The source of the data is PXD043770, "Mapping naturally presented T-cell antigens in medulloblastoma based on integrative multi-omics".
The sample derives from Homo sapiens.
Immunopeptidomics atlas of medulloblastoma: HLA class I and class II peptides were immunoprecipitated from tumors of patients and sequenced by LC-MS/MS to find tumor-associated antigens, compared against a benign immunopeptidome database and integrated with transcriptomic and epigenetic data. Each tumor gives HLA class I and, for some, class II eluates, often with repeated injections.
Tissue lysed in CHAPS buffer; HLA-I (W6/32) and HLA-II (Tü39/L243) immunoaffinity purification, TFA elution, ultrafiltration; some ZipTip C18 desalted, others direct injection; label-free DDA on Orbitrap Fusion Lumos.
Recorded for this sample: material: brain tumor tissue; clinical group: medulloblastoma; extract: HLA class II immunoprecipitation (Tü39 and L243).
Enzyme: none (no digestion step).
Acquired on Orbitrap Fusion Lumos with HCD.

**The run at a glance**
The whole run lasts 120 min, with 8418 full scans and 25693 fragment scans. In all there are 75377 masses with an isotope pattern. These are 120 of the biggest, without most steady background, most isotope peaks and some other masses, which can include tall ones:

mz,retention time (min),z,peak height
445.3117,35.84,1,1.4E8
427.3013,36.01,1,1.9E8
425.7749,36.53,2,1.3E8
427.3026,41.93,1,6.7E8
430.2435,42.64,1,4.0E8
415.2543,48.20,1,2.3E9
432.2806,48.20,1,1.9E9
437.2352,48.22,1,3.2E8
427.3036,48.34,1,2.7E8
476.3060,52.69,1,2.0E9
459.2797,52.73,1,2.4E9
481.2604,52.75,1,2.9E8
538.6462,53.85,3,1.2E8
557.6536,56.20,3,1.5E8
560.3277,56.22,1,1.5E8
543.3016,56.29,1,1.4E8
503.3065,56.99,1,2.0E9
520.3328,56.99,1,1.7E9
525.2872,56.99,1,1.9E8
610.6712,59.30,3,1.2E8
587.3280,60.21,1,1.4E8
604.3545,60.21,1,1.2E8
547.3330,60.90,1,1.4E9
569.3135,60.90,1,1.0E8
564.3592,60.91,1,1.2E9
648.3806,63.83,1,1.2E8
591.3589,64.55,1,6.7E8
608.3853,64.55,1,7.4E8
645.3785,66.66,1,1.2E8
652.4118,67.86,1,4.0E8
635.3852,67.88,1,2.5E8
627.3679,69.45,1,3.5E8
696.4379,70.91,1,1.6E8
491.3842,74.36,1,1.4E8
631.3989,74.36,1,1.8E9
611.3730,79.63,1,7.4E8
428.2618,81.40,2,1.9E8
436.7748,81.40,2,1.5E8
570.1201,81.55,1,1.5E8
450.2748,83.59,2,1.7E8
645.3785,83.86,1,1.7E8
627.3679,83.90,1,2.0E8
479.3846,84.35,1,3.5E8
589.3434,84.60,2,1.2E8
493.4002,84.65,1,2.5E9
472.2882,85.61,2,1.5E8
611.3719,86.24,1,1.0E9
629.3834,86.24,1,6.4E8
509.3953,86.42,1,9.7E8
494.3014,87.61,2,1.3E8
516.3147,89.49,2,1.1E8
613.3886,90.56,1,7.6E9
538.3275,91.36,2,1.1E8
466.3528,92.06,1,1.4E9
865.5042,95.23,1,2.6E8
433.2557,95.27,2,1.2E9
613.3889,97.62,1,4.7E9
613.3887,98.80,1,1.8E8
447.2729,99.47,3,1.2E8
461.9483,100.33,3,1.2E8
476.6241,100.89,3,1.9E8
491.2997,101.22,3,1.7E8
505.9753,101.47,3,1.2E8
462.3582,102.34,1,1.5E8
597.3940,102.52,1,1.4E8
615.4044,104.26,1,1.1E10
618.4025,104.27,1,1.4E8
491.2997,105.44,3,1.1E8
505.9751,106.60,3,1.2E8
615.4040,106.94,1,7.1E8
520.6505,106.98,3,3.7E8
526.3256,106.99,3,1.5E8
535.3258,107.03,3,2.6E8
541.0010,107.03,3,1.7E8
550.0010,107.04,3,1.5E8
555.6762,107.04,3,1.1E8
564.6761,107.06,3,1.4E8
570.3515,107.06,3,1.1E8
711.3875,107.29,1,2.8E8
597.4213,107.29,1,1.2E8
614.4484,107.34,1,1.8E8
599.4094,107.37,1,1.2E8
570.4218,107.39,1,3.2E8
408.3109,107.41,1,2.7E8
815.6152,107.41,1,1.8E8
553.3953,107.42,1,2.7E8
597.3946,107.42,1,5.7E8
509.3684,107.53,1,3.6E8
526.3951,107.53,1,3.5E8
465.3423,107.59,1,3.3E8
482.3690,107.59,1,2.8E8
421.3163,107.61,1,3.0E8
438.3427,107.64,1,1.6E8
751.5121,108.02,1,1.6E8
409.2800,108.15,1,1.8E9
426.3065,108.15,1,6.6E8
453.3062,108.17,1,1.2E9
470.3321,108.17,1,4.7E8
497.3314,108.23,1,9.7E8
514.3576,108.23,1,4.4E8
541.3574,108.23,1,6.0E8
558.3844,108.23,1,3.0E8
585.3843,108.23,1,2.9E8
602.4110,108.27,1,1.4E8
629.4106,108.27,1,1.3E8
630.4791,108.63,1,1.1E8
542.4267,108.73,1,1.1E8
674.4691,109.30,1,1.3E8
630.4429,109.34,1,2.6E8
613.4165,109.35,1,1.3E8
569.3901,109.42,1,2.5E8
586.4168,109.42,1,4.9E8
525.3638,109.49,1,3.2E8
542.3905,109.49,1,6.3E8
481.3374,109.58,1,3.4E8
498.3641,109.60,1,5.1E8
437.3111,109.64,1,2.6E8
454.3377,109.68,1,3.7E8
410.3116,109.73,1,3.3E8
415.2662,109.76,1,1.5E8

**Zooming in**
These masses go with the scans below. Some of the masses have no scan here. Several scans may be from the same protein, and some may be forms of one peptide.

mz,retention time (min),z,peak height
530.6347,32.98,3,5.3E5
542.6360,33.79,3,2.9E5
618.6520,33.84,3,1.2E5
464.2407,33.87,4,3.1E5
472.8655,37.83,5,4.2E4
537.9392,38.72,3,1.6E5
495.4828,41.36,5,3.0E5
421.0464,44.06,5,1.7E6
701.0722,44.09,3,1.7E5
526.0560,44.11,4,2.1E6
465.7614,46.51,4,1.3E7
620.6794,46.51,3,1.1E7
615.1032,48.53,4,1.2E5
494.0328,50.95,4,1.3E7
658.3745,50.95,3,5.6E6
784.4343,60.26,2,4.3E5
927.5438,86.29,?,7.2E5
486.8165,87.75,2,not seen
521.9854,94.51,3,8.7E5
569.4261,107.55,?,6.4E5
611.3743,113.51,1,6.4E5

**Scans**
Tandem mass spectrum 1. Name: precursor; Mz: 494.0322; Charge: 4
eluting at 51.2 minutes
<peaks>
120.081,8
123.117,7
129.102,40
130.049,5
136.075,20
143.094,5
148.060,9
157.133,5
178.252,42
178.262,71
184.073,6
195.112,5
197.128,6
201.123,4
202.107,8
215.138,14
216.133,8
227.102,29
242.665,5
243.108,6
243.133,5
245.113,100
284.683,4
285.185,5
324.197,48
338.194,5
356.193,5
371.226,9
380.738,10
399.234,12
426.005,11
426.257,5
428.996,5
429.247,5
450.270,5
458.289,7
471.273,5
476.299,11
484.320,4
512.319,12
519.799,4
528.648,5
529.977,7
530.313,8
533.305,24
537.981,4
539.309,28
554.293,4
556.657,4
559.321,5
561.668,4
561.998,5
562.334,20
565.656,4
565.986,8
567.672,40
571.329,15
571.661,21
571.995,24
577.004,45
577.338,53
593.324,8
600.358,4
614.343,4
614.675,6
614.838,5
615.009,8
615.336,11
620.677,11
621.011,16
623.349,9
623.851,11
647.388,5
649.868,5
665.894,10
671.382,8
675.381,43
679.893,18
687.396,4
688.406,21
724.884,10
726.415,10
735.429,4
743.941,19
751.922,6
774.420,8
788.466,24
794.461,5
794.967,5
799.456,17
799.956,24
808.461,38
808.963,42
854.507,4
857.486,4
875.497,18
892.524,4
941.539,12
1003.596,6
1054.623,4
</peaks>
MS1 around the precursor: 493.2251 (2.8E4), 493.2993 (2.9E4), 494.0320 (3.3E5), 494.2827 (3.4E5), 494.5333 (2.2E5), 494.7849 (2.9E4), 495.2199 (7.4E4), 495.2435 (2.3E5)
Suggested sequence: LERLYLSKNQLKELPE
Match probability: 99%
Other possibilities: none close
Source protein: Decorin (DCN, P07585)
Peak labels:
y1 148.060
y2 245.113
y5 615.336
y10++ 593.324
y11++ 649.868
y15+++ 620.677
b2 243.133
b3 399.234
b4 512.319
b5 675.381
b5++ 338.194
b6 788.466
b7 875.497
b8 1003.596
b9++ 559.321
b10++ 623.349
b11++ 679.893
b12++ 743.941
b13++ 808.461
b13+++ 539.309
b14+++ 577.004
y1-H2O 130.049
y2-H2O 227.102
b7-H2O 857.486
b7-H2O++ 429.247
b10-H2O++ 614.343
b10-NH3++ 614.838
b11-NH3++ 671.382
b12-NH3++ 735.429
b13-H2O++ 799.456
a2 215.138
a4 484.320
a5 647.388
int. LS 201.123
int. SK 216.133
int. NQ 243.108
int. NQL 356.193
int. LKE 371.226
Imm-Y 136.075
b14+++ isotope 577.338
y15+++ isotope 621.011
b10++ isotope 623.851
b13-H2O++ isotope 799.956
b13++ isotope 808.963

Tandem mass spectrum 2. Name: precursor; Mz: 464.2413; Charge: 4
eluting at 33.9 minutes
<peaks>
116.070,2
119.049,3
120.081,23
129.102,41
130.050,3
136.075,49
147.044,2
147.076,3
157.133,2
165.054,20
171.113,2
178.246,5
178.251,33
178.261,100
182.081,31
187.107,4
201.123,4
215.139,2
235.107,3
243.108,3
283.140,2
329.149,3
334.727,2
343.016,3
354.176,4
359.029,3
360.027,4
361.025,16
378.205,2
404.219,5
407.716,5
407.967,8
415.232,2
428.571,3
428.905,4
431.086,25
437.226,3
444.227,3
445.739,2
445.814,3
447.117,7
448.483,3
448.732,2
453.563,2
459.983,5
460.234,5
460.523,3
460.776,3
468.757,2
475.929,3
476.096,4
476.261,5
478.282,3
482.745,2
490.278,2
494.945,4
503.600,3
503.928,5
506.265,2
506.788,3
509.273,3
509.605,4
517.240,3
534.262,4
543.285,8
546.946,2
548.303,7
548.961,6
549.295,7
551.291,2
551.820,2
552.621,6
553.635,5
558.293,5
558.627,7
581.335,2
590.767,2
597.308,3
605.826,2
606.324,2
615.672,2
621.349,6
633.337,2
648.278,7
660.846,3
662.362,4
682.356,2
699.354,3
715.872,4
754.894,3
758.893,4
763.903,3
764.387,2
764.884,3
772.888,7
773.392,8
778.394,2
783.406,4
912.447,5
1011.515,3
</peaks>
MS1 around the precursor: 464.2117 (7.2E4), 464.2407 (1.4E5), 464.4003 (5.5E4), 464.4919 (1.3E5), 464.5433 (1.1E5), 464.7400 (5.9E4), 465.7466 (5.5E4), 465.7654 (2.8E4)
Suggested sequence: KNGAYKVETKKYDFY
Match probability: 90%
Other possibilities: none close
Source protein: Cation-independent mannose-6-phosphate receptor (IGF2R, P11717)
Peak labels:
y1 182.081
y2 329.149
y7++ 482.745
y10++ 660.846
b5 534.262
b6 662.362
b8++ 445.739
b13+++ 509.273
b14+++ 558.293
b3-NH3 283.140
b4-NH3 354.176
b5-NH3 517.240
b8-NH3++ 437.226
b13-NH3++ 754.894
precursor-NH3++++ 459.983
int. NGA 243.108
Imm-F 120.081
Imm-Y 136.075
precursor-NH3++++ isotope 460.234
b13+++ isotope 509.605
b14+++ isotope 558.627

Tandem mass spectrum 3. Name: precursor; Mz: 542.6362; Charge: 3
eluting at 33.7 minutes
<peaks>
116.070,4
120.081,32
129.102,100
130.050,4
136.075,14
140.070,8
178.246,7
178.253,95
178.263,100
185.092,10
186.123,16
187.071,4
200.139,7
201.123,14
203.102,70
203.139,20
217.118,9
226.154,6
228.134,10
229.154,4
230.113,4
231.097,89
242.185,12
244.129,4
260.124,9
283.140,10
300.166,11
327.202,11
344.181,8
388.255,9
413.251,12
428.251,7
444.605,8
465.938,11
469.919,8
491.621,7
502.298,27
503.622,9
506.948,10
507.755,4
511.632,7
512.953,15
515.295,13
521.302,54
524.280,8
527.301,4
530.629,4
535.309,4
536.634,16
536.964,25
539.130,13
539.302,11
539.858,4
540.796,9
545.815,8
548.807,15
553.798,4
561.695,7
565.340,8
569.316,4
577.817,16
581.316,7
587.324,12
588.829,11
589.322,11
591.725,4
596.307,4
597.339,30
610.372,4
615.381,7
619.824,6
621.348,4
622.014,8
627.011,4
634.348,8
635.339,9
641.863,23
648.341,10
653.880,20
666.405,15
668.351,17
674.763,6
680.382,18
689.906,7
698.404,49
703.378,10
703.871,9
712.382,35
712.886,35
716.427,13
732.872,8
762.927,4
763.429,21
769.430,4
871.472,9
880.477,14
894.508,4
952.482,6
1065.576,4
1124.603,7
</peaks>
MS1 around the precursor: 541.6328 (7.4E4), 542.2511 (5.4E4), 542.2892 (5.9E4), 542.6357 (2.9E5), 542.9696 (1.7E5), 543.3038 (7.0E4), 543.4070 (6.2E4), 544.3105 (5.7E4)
Suggested sequence: TELKYKM(+15.99)TINGKIA
Match probability: 99%
Other possibilities: none close
Source protein: Disintegrin and metalloproteinase domain-containing protein 28 (ADAM28, Q9UKQ2)
Peak labels:
y2 203.139
y4 388.255
y5 502.298
y6 615.381
y7 716.427
y10++ 577.817
y11++ 641.863
y12++ 698.404
y12+++ 465.938
y13++ 762.927
b2 231.097
b3 344.181
b5 635.339
b6 763.429
b9 1124.603
b10++ 619.824
b11++ 648.341
b12++ 712.382
y10-CH4SO++ 545.815
y12-CH4SO++ 666.405
b9-H2O++ 553.798
b12-H2O++ 703.378
b12-NH3++ 703.871
a2 203.102
precursor-CH4SO+++ 521.302
precursor-H2O+++ 536.634
precursor-NH3+++ 536.964
int. NGK 300.166
int. INGK 413.251
Imm-Y 136.075
b12++ isotope 712.886

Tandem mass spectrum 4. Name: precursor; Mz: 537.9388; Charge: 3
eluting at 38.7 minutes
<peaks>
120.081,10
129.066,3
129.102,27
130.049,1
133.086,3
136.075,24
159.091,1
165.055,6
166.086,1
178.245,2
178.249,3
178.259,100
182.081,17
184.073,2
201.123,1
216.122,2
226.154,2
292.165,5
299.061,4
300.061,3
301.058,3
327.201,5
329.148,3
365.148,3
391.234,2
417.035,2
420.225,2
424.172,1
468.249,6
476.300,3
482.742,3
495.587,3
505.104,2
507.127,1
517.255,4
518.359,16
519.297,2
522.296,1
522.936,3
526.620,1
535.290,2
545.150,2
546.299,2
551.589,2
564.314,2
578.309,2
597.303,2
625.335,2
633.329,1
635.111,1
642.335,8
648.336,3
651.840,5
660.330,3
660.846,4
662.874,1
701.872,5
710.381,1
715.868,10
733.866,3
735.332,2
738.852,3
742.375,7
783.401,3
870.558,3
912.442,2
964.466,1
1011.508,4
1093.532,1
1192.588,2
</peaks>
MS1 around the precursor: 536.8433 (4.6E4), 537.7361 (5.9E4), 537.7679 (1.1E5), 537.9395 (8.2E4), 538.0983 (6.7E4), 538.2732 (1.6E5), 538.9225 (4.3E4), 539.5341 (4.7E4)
Against scan 2, the neutral mass is about 242.14 Da lighter. The peaks in common include scan 2's y1, y2, y7++ and y10++. Moved by the same mass: scan 2's b6 to 420.225 (b4 here).
Suggested sequence: GAYKVETKKYDFY
Match probability: 99%
Other possibilities: none close
Source protein: Cation-independent mannose-6-phosphate receptor (IGF2R, P11717)
Peak labels:
y1 182.081
y2 329.148
y5 735.332
y7 964.466
y7++ 482.742
y8 1093.532
y9 1192.588
y10++ 660.846
y11++ 742.375
b2 129.066
b4 420.225
b5 519.297
b6 648.336
b11++ 642.335
b12++ 715.868
y10-H2O++ 651.840
y11-NH3++ 733.866
b11-H2O++ 633.329
int. YKV 391.234
int. KKYD 535.290
Imm-F 120.081
Imm-Y 136.075

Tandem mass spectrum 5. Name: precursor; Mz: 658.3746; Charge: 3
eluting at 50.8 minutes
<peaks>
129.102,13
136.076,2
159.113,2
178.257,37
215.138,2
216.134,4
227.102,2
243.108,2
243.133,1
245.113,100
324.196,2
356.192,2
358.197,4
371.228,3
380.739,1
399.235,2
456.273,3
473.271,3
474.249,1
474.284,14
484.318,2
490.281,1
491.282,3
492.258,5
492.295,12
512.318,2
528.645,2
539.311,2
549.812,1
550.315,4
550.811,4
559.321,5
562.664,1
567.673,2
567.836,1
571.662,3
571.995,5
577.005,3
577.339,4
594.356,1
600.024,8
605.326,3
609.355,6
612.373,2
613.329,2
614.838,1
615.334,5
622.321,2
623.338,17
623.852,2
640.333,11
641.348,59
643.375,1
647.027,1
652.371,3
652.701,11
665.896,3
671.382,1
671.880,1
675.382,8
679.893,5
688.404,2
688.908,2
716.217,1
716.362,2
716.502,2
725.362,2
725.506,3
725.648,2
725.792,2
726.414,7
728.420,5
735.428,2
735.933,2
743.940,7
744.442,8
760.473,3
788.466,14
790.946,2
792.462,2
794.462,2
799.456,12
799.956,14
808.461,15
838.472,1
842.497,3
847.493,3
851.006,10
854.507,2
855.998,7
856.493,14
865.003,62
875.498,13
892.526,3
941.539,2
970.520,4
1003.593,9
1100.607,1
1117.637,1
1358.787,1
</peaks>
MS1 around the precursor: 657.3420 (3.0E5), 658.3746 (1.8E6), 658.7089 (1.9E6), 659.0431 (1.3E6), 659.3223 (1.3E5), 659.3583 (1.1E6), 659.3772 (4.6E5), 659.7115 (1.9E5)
Same neutral mass as scan 1, at another charge and at about the same time. Recurring here: that scan's b7, b8, b9++, b11++, b12++, b13++, y2 and y5.
Suggested sequence: LERLYLSKNQLKELPE
Match probability: 99%
Other possibilities: none close
Source protein: Decorin (DCN, P07585)
Peak labels:
y2 245.113
y3 358.197
y5 615.334
y6 728.420
y8 970.520
y9++ 549.812
b2 243.133
b3 399.235
b4 512.318
b5 675.382
b6 788.466
b7 875.498
b8 1003.593
b9 1117.637
b9++ 559.321
b11 1358.787
b11++ 679.893
b12++ 743.940
b13++ 808.461
b14++ 865.003
y2-H2O 227.102
y7-H2O 838.472
b9-NH3 1100.607
b9-H2O++ 550.315
b9-NH3++ 550.811
b10-NH3++ 614.838
b11-NH3++ 671.382
b12-NH3++ 735.428
b13-H2O++ 799.456
b13-NH3++ 799.956
b14-H2O++ 855.998
a2 215.138
a6 760.473
precursor-H2O+++ 652.371
precursor-NH3+++ 652.701
int. SK 216.134
int. NQ 243.108
int. NQL 356.192
int. LKE 371.228
Imm-Y 136.076
b11-NH3++ isotope 671.880
b12-NH3++ isotope 735.933
b12++ isotope 744.442

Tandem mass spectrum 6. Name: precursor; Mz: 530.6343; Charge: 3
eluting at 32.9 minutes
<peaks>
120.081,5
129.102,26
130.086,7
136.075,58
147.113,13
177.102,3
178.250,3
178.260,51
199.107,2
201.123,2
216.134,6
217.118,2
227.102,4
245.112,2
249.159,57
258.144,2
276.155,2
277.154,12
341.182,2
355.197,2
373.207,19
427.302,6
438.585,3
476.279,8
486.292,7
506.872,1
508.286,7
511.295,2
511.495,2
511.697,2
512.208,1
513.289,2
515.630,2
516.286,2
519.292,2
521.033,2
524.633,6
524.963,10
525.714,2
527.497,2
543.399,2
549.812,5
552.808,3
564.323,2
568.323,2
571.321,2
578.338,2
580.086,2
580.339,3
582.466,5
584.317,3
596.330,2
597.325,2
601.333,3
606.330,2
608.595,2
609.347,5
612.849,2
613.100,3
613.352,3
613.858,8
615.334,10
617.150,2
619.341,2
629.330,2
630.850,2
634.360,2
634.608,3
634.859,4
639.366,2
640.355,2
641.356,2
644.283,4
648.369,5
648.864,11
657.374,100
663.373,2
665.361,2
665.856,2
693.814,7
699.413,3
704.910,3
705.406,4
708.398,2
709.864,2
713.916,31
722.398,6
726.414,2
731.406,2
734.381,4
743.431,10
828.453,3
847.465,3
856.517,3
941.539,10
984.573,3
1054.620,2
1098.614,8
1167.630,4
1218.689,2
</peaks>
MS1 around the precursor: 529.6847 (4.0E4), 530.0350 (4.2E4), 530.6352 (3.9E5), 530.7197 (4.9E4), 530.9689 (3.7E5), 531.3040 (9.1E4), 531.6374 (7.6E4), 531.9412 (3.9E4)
Suggested sequence: YLSKNQLKELPEK
Match probability: 99%
Other possibilities: none close
Source protein: Decorin (DCN, P07585)
Peak labels:
y1 147.113
y2 276.155
y3 373.207
y4 486.292
y5 615.334
y6 743.431
y7 856.517
y8 984.573
y9 1098.614
y9++ 549.812
y10++ 613.858
y11++ 657.374
y11+++ 438.585
y12++ 713.916
y12+++ 476.279
b2 277.154
b5 606.330
b6 734.381
b7 847.465
b9++ 552.808
b10++ 609.347
b12++ 722.398
y1-H2O 129.102
y1-NH3 130.086
y2-H2O 258.144
y3-H2O 355.197
y5-H2O 597.325
y11-H2O++ 648.369
y12-H2O++ 704.910
y12-NH3++ 705.406
b11-H2O++ 648.864
a2 249.159
precursor-H2O+++ 524.633
precursor-NH3+++ 524.963
int. PE-CO 199.107
int. LS 201.123
int. SK 216.134
int. PE 227.102
Imm-Y 136.075

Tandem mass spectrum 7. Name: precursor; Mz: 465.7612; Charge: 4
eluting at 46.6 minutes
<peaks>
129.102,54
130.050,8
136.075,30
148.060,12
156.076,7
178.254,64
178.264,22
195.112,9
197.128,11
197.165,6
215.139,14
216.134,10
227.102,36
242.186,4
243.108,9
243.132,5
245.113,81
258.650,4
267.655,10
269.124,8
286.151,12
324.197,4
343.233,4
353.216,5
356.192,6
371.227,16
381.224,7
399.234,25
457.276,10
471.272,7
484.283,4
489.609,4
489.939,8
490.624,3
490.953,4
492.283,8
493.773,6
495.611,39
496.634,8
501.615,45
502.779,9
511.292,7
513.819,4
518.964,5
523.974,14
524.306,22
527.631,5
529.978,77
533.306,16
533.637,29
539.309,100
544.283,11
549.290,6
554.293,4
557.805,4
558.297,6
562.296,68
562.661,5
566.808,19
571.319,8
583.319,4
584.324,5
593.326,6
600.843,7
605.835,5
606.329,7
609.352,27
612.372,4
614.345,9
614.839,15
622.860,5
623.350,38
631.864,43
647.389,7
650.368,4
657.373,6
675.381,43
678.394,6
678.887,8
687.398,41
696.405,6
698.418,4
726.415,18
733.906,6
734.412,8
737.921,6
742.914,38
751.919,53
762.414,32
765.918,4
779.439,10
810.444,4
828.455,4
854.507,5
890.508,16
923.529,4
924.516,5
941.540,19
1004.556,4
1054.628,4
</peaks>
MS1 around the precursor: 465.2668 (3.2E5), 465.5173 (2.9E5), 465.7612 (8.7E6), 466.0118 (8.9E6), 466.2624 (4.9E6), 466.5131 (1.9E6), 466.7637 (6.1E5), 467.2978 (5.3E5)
Against scan 1, the neutral mass is about 113.08 Da lighter. The peaks in common include that scan's y1, y2 and y10++. Moved by the same mass: that scan's b3 to 286.151 (b2 here), b4 to 399.234 (b3 here), b5 to 562.296 (b4 here), b6 to 675.381 (b5 here), b7 to 762.414 (b6 here).
Suggested sequence: ERLYLSKNQLKELPE
Match probability: 99%
Other possibilities: none close
Source protein: Decorin (DCN, P07585)
Peak labels:
y1 148.060
y2 245.113
y10++ 593.326
b2 286.151
b3 399.234
b4 562.296
b5 675.381
b6 762.414
b7 890.508
b8 1004.556
b8++ 502.779
b9++ 566.808
b10++ 623.350
b11++ 687.398
b12++ 751.919
b12+++ 501.615
b13+++ 539.309
y1-H2O 130.050
y2-H2O 227.102
y10-H2O++ 584.324
b2-NH3 269.124
b3-H2O 381.224
b4-H2O 544.283
b5-H2O 657.373
b8-H2O++ 493.773
b9-H2O++ 557.805
b9-NH3++ 558.297
b10-H2O++ 614.345
b10-NH3++ 614.839
b11-H2O++ 678.394
b11-NH3++ 678.887
b12-H2O++ 742.914
a5 647.389
int. EL-CO 215.139
int. SK 216.134
int. LK 242.186
int. NQ 243.108
int. EL 243.132
int. LKE-H2O 353.216
int. NQL 356.192
int. LKE 371.227
int. YLSK 492.283
Imm-Y 136.075

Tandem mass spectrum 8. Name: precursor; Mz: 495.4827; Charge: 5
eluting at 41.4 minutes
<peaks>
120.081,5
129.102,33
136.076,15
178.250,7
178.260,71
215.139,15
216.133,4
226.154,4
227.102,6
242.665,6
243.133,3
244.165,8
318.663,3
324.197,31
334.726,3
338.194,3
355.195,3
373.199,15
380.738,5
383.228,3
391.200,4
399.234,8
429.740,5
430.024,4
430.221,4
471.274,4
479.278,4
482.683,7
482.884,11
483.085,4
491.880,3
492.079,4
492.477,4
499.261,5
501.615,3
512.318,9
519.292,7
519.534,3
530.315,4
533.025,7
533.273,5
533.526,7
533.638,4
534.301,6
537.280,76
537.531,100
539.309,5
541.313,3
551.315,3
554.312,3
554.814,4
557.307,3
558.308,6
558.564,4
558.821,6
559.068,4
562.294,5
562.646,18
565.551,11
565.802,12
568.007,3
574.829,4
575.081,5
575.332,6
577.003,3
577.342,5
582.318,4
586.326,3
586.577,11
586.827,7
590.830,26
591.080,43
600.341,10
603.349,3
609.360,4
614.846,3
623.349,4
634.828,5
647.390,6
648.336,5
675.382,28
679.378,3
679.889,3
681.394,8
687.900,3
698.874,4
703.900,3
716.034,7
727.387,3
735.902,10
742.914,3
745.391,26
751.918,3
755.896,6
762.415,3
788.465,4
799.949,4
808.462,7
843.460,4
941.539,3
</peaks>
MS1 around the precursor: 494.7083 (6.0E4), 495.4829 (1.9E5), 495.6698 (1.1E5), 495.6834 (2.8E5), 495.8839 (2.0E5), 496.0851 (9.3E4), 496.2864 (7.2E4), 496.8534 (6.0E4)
Relative to scan 5, this peptide measures about 500.28 Da heavier. Recurring here: scan 5's b2, b3, b4, b5, b6, b11++ and b13++. Moved by the same mass, divided by the ion's charge: scan 5's y2 to 745.391 (y6 here), y9++ to 799.949 (y13++ here).
Suggested sequence: LERLYLSKNQLKELPEKM(+15.99)PK
Match probability: 99%
Other possibilities: none close
Source protein: Decorin (DCN, P07585)
Peak labels:
y2 244.165
y3 391.200
y4 519.292
y5 648.336
y6 745.391
y6++ 373.199
y7++ 429.740
y9++ 558.308
y10++ 614.846
y12++ 735.902
y13++ 799.949
y13+++ 533.638
y14++ 843.460
y14+++ 562.646
y15+++ 600.341
b2 243.133
b3 399.234
b4 512.318
b5 675.382
b5++ 338.194
b6 788.465
b10++ 623.349
b11++ 679.889
b13++ 808.462
b13+++ 539.309
b14+++ 577.003
b15+++ 609.360
y1-H2O 129.102
y2-H2O 226.154
y6-CH4SO 681.394
y12-CH4SO++ 703.900
a2 215.139
a5 647.390
precursor-CH4SO^5 482.683
precursor-H2O^5 491.880
precursor-NH3^5 492.079
int. PEK 355.195
int. ERLY 562.294
Imm-Y 136.076
precursor-CH4SO^5 isotope 482.884
precursor-CH4SO^5 2nd isotope 483.085
b14+++ isotope 577.342

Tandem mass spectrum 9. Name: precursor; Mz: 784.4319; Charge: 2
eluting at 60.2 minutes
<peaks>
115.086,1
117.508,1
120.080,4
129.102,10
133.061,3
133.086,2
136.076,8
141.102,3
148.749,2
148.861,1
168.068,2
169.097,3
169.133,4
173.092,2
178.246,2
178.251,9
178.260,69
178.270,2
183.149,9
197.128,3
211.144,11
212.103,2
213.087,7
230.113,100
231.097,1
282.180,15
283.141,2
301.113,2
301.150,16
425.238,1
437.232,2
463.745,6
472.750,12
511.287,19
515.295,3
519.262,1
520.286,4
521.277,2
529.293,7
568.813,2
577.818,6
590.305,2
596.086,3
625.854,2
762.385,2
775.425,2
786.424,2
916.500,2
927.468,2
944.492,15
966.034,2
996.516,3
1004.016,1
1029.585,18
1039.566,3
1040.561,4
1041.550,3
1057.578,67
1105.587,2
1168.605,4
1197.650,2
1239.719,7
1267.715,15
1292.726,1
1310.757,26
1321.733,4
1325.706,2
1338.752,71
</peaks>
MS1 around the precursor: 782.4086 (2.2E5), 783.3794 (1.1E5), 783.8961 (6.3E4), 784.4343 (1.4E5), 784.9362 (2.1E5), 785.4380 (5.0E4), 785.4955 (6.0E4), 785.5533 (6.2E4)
Suggested sequence: QFSRAPVSALPLAPN
Match probability: 99%
Other possibilities: none close
Source protein: Syntaxin-5 (STX5, Q13190)
Peak labels:
y1 133.061
y2 230.113
y3 301.150
y5 511.287
y13 1292.726
b4 519.262
b5 590.305
b7 786.424
b8++ 437.232
b9 944.492
b9++ 472.750
b10 1057.578
b10++ 529.293
b11++ 577.818
b12 1267.715
b13 1338.752
y2-H2O 212.103
y2-NH3 213.087
y3-H2O 283.141
b9-NH3 927.468
b9-H2O++ 463.745
b10-H2O 1039.566
b10-NH3 1040.561
b10-H2O++ 520.286
b11-H2O++ 568.813
b13-NH3 1321.733
a9 916.500
a10 1029.585
a12 1239.719
a13 1310.757
precursor-H2O++ 775.425
int. AP-CO 141.102
int. AP 169.097
int. PV-CO 169.133
int. LP-CO 183.149
int. PV 197.128
int. LP 211.144
int. ALP 282.180
Imm-F 120.080

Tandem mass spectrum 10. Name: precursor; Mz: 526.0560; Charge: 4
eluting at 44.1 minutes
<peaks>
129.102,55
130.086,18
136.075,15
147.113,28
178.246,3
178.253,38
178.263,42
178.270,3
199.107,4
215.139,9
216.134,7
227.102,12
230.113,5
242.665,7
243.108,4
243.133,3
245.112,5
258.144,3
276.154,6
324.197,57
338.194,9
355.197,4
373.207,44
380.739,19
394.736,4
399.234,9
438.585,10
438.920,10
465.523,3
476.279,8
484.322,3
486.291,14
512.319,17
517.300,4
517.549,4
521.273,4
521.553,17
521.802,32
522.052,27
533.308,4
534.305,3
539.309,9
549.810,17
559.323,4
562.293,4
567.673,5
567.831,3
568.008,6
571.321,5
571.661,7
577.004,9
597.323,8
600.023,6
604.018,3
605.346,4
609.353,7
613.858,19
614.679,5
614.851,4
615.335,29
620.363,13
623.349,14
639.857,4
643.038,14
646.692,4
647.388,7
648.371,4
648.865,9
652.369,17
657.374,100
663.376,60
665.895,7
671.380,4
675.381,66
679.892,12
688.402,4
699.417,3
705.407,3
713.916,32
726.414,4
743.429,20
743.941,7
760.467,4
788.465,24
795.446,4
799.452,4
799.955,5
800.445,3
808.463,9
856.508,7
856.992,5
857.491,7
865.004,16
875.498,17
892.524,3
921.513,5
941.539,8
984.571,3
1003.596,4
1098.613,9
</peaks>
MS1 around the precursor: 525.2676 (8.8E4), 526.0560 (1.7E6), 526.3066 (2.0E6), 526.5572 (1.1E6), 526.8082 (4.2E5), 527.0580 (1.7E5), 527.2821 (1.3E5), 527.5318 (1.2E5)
Against scan 5, the neutral mass is about 128.09 Da heavier. The peaks in common include that scan's b6, b7, b8, b9++, b11++, b12++, b13++ and b14++. Moved by the same mass: that scan's y2 to 373.207 (y3 here), y3 to 486.291 (y4 here), y5 to 743.429 (y6 here), y6 to 856.508 (y7 here), y8 to 1098.613 (y9 here).
Suggested sequence: LERLYLSKNQLKELPEK
Match probability: 99%
Other possibilities: none close
Source protein: Decorin (DCN, P07585)
Peak labels:
y1 147.113
y2 276.154
y3 373.207
y4 486.291
y5 615.335
y6 743.429
y7 856.508
y8 984.571
y9 1098.613
y9++ 549.810
y10++ 613.858
y11++ 657.374
y11+++ 438.585
y12++ 713.916
y12+++ 476.279
y13++ 795.446
y15+++ 620.363
y15++++ 465.523
y16+++ 663.376
b2 243.133
b3 399.234
b4 512.319
b5 675.381
b5++ 338.194
b6 788.465
b6++ 394.736
b7 875.498
b8 1003.596
b9++ 559.323
b10++ 623.349
b11++ 679.892
b12++ 743.941
b13++ 808.463
b13+++ 539.309
b14++ 865.004
b14+++ 577.004
b15+++ 609.353
b16+++ 652.369
y1-H2O 129.102
y1-NH3 130.086
y2-H2O 258.144
y3-H2O 355.197
y5-H2O 597.323
y10-NH3++ 605.346
y11-H2O++ 648.371
y11-NH3++ 648.865
y12-NH3++ 705.407
b7-H2O 857.491
b11-NH3++ 671.380
b13-H2O++ 799.452
b13-NH3++ 799.955
a2 215.139
a4 484.322
a5 647.388
a6 760.467
precursor-H2O++++ 521.553
precursor-NH3++++ 521.802
int. PE-CO 199.107
int. SK 216.134
int. PE 227.102
int. NQ 243.108
Imm-Y 136.075
y11+++ isotope 438.920
precursor-NH3++++ isotope 522.052

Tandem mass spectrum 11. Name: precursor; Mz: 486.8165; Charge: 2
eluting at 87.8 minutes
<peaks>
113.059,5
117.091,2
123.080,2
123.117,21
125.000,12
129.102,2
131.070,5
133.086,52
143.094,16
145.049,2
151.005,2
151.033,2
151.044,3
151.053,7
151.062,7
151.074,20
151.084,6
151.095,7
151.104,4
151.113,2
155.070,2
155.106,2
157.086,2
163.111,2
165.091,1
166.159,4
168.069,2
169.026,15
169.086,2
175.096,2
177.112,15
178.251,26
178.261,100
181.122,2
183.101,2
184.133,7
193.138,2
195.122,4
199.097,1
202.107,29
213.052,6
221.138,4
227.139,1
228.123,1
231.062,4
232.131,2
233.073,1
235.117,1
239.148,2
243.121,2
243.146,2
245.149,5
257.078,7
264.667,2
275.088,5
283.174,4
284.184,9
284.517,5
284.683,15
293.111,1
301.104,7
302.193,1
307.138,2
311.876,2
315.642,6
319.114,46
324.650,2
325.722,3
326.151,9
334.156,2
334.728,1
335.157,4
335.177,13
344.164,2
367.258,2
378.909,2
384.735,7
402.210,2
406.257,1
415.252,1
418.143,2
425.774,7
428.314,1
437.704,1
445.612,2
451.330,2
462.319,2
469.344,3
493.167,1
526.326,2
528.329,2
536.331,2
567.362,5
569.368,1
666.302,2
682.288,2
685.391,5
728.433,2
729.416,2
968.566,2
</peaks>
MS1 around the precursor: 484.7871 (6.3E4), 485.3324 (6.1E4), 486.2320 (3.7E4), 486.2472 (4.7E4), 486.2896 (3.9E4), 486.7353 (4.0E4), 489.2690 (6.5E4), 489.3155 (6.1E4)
Suggested sequence: none found

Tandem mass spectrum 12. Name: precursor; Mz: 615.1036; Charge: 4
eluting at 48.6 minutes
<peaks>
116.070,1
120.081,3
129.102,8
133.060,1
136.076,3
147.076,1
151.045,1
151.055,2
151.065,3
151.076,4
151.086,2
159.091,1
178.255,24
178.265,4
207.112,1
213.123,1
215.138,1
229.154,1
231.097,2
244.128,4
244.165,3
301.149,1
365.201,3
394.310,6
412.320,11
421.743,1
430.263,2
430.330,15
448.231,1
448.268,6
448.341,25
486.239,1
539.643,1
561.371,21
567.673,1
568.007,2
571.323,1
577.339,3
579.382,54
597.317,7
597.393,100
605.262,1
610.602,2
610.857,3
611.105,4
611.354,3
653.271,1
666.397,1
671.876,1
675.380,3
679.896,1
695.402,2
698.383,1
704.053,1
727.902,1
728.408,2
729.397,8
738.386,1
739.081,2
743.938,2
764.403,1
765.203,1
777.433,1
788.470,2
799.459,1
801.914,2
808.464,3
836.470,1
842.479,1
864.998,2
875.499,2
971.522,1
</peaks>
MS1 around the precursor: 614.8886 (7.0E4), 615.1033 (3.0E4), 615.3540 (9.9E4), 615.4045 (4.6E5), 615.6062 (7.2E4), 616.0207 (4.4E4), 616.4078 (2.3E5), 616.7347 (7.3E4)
Compared with scan 8, the neutral mass is about 15.99 Da lighter. The peaks in common include scan 8's b5, b6, b11++, b13++ and y2. Moved by the same mass, divided by the ion's charge: that scan's y6 to 729.397, y6++ to 365.201, y7++ to 421.743, y12++ to 727.902.
Suggested sequence: LERLYLSKNQLKELPEKMPK
Match probability: 90%
Other possibilities: none close
Source protein: Decorin (DCN, P07585)
Peak labels:
y2 244.165
y6 729.397
y6++ 365.201
y7 842.479
y7++ 421.743
y8 971.522
y12++ 727.902
y18+++ 739.081
b5 675.380
b6 788.470
b7 875.499
b11++ 679.896
b12++ 743.938
b13++ 808.464
b14++ 864.998
y1-H2O 129.102
b13-H2O++ 799.459
a2 215.138
precursor-H2O++++ 610.602
Imm-Y 136.076
precursor-H2O++++ isotope 610.857
precursor-H2O++++ 2nd isotope 611.105
precursor-H2O++++ 3rd isotope 611.354
y12++ isotope 728.408

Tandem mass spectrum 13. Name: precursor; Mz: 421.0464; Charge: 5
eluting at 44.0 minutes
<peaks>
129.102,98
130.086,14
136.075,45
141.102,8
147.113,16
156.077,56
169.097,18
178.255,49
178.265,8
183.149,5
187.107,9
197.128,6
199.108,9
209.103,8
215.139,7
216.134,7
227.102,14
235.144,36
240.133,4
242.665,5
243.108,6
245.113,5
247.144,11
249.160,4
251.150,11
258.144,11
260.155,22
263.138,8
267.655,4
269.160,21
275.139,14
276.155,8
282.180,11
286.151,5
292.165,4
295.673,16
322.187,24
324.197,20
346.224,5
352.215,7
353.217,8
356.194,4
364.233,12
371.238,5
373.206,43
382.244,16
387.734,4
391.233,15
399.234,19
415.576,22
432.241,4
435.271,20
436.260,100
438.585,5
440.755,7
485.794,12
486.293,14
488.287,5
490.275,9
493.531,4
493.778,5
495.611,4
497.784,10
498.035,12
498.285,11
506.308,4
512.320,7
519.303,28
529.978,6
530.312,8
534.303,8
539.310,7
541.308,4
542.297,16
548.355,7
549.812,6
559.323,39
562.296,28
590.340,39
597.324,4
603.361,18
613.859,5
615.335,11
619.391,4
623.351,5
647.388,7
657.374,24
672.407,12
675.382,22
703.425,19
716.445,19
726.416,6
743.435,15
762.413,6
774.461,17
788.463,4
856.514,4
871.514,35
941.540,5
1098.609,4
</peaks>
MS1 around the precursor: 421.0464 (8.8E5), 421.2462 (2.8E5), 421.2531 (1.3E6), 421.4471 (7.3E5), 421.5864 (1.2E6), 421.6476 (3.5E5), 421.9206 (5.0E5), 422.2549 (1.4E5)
The same neutral mass as scan 10, at another charge and at about the same time. The peaks in common include scan 10's y5, y6, y7, y9, y9++, y10++, y11++ and y11+++.
Suggested sequence: LERLYLSKNQLKELPEK
Match probability: 99%
Other possibilities: none close
Source protein: Decorin (DCN, P07585)
Peak labels:
y1 147.113
y2 276.155
y3 373.206
y3++ 187.107
y4 486.293
y5 615.335
y6 743.435
y7 856.514
y9 1098.609
y9++ 549.812
y10++ 613.859
y11++ 657.374
y11+++ 438.585
b3 399.234
b4 512.320
b5 675.382
b6 788.463
b9++ 559.323
b10++ 623.351
b13+++ 539.310
y1-H2O 129.102
y1-NH3 130.086
y2-H2O 258.144
y5-H2O 597.324
a2 215.139
a3 371.238
a5 647.388
int. NQL 356.194
int. ERLY 562.296
Imm-Y 136.075

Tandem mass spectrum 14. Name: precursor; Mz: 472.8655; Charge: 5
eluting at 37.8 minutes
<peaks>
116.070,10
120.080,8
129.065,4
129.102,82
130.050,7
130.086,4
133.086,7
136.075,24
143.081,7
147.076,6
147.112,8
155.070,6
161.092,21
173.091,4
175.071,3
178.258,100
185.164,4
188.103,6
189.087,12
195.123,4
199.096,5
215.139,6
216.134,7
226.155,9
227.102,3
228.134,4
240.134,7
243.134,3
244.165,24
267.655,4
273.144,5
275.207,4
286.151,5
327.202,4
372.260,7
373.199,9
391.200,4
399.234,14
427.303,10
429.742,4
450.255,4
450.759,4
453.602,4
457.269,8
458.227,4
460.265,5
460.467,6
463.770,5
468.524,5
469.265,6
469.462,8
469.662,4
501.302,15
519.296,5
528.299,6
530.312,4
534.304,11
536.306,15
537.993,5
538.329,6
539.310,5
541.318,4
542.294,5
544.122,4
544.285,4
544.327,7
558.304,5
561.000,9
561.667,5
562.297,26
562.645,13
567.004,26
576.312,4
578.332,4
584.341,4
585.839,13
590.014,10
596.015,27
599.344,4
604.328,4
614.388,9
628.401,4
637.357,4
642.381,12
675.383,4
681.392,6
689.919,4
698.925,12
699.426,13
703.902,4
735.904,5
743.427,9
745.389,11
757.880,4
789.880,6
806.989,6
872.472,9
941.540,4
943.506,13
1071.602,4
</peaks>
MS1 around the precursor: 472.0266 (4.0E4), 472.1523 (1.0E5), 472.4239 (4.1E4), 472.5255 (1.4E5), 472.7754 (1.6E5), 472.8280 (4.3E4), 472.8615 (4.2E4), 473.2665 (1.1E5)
Against scan 8, this peptide measures about 113.09 Da lighter. Shared peaks include that scan's y3, y4, y6, y6++, y7++, y9++, y12++ and y14+++. Moved by the same mass, divided by the ion's charge: that scan's b3 to 286.151 (b2 here), b4 to 399.234 (b3 here), b5 to 562.297 (b4 here), b6 to 675.383 (b5 here), b14+++ to 539.310 (b13+++ here).
Suggested sequence: ERLYLSKNQLKELPEKM(+15.99)PK
Match probability: 99%
Other possibilities: none close
Source protein: Decorin (DCN, P07585)
Peak labels:
y1 147.112
y2 244.165
y3 391.200
y4 519.296
y6 745.389
y6++ 373.199
y7++ 429.742
y9++ 558.304
y12++ 735.904
y14+++ 562.645
b2 286.151
b3 399.234
b4 562.297
b5 675.383
b13+++ 539.310
y1-H2O 129.102
y1-NH3 130.086
y2-H2O 226.155
y3-CH4SO 327.202
y5-CH4SO 584.341
y6-CH4SO 681.392
y12-CH4SO++ 703.902
b4-H2O 544.285
a4 534.304
precursor-H2O^5 469.265
precursor-NH3^5 469.462
Imm-Y 136.075
precursor-NH3^5 isotope 469.662
Probable co-eluting peptide: TSSSKLLVKAEELEKPK (4+, m/z 472.53): b2 189.087, y3 372.260, y4 501.302, b6 604.328, y5 614.388, y6 743.427, y7 872.472, y8 943.506, y9 1071.602

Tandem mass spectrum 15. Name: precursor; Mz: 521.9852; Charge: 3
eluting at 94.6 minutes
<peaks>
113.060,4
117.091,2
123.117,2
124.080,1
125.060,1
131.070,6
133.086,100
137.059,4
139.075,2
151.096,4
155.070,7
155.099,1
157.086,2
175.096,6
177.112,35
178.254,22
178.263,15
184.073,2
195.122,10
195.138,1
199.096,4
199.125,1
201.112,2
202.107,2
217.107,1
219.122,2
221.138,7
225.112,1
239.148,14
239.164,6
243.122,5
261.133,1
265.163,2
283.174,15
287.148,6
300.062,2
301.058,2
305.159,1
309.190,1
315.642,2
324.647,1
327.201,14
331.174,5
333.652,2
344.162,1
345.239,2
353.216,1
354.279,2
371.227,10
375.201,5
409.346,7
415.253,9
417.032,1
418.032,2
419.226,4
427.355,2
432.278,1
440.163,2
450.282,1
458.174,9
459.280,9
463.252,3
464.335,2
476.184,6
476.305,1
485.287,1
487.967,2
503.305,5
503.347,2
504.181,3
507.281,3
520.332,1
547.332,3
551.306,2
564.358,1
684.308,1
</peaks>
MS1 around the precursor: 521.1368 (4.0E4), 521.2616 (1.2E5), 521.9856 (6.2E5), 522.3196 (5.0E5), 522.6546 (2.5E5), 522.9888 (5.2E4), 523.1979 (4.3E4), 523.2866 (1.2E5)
Suggested sequence: not identified

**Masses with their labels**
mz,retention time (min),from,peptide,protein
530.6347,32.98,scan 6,YLSKNQLKELPEK,DCN
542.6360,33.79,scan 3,TELKYKM(+15.99)TINGKIA,ADAM28
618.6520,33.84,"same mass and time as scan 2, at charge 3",KNGAYKVETKKYDFY,IGF2R
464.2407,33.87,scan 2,KNGAYKVETKKYDFY,IGF2R
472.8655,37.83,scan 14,ERLYLSKNQLKELPEKM(+15.99)PK,DCN
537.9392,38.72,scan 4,GAYKVETKKYDFY,IGF2R
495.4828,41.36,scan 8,LERLYLSKNQLKELPEKM(+15.99)PK,DCN
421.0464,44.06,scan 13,LERLYLSKNQLKELPEK,DCN
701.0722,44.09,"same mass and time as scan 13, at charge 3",LERLYLSKNQLKELPEK,DCN
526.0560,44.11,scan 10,LERLYLSKNQLKELPEK,DCN
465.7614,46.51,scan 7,ERLYLSKNQLKELPE,DCN
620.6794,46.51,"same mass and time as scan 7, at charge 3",ERLYLSKNQLKELPE,DCN
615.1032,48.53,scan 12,LERLYLSKNQLKELPEKMPK,DCN
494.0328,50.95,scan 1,LERLYLSKNQLKELPE,DCN
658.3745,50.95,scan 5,LERLYLSKNQLKELPE,DCN
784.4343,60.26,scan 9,QFSRAPVSALPLAPN,STX5
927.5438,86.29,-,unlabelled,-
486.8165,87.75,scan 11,unlabelled,-
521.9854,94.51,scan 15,unlabelled,-
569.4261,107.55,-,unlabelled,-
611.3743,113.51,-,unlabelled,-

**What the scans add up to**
- Scans 1, 5, 6, 7, 8, 10, 12, 13 and 14: 6 peptides of Decorin (DCN, P07585). These scans cover residues 131-150 of its 359 residues.
- Scans 2 and 4: 2 peptides of Cation-independent mannose-6-phosphate receptor (IGF2R, P11717). These scans cover residues 646-660 of its 2491 residues.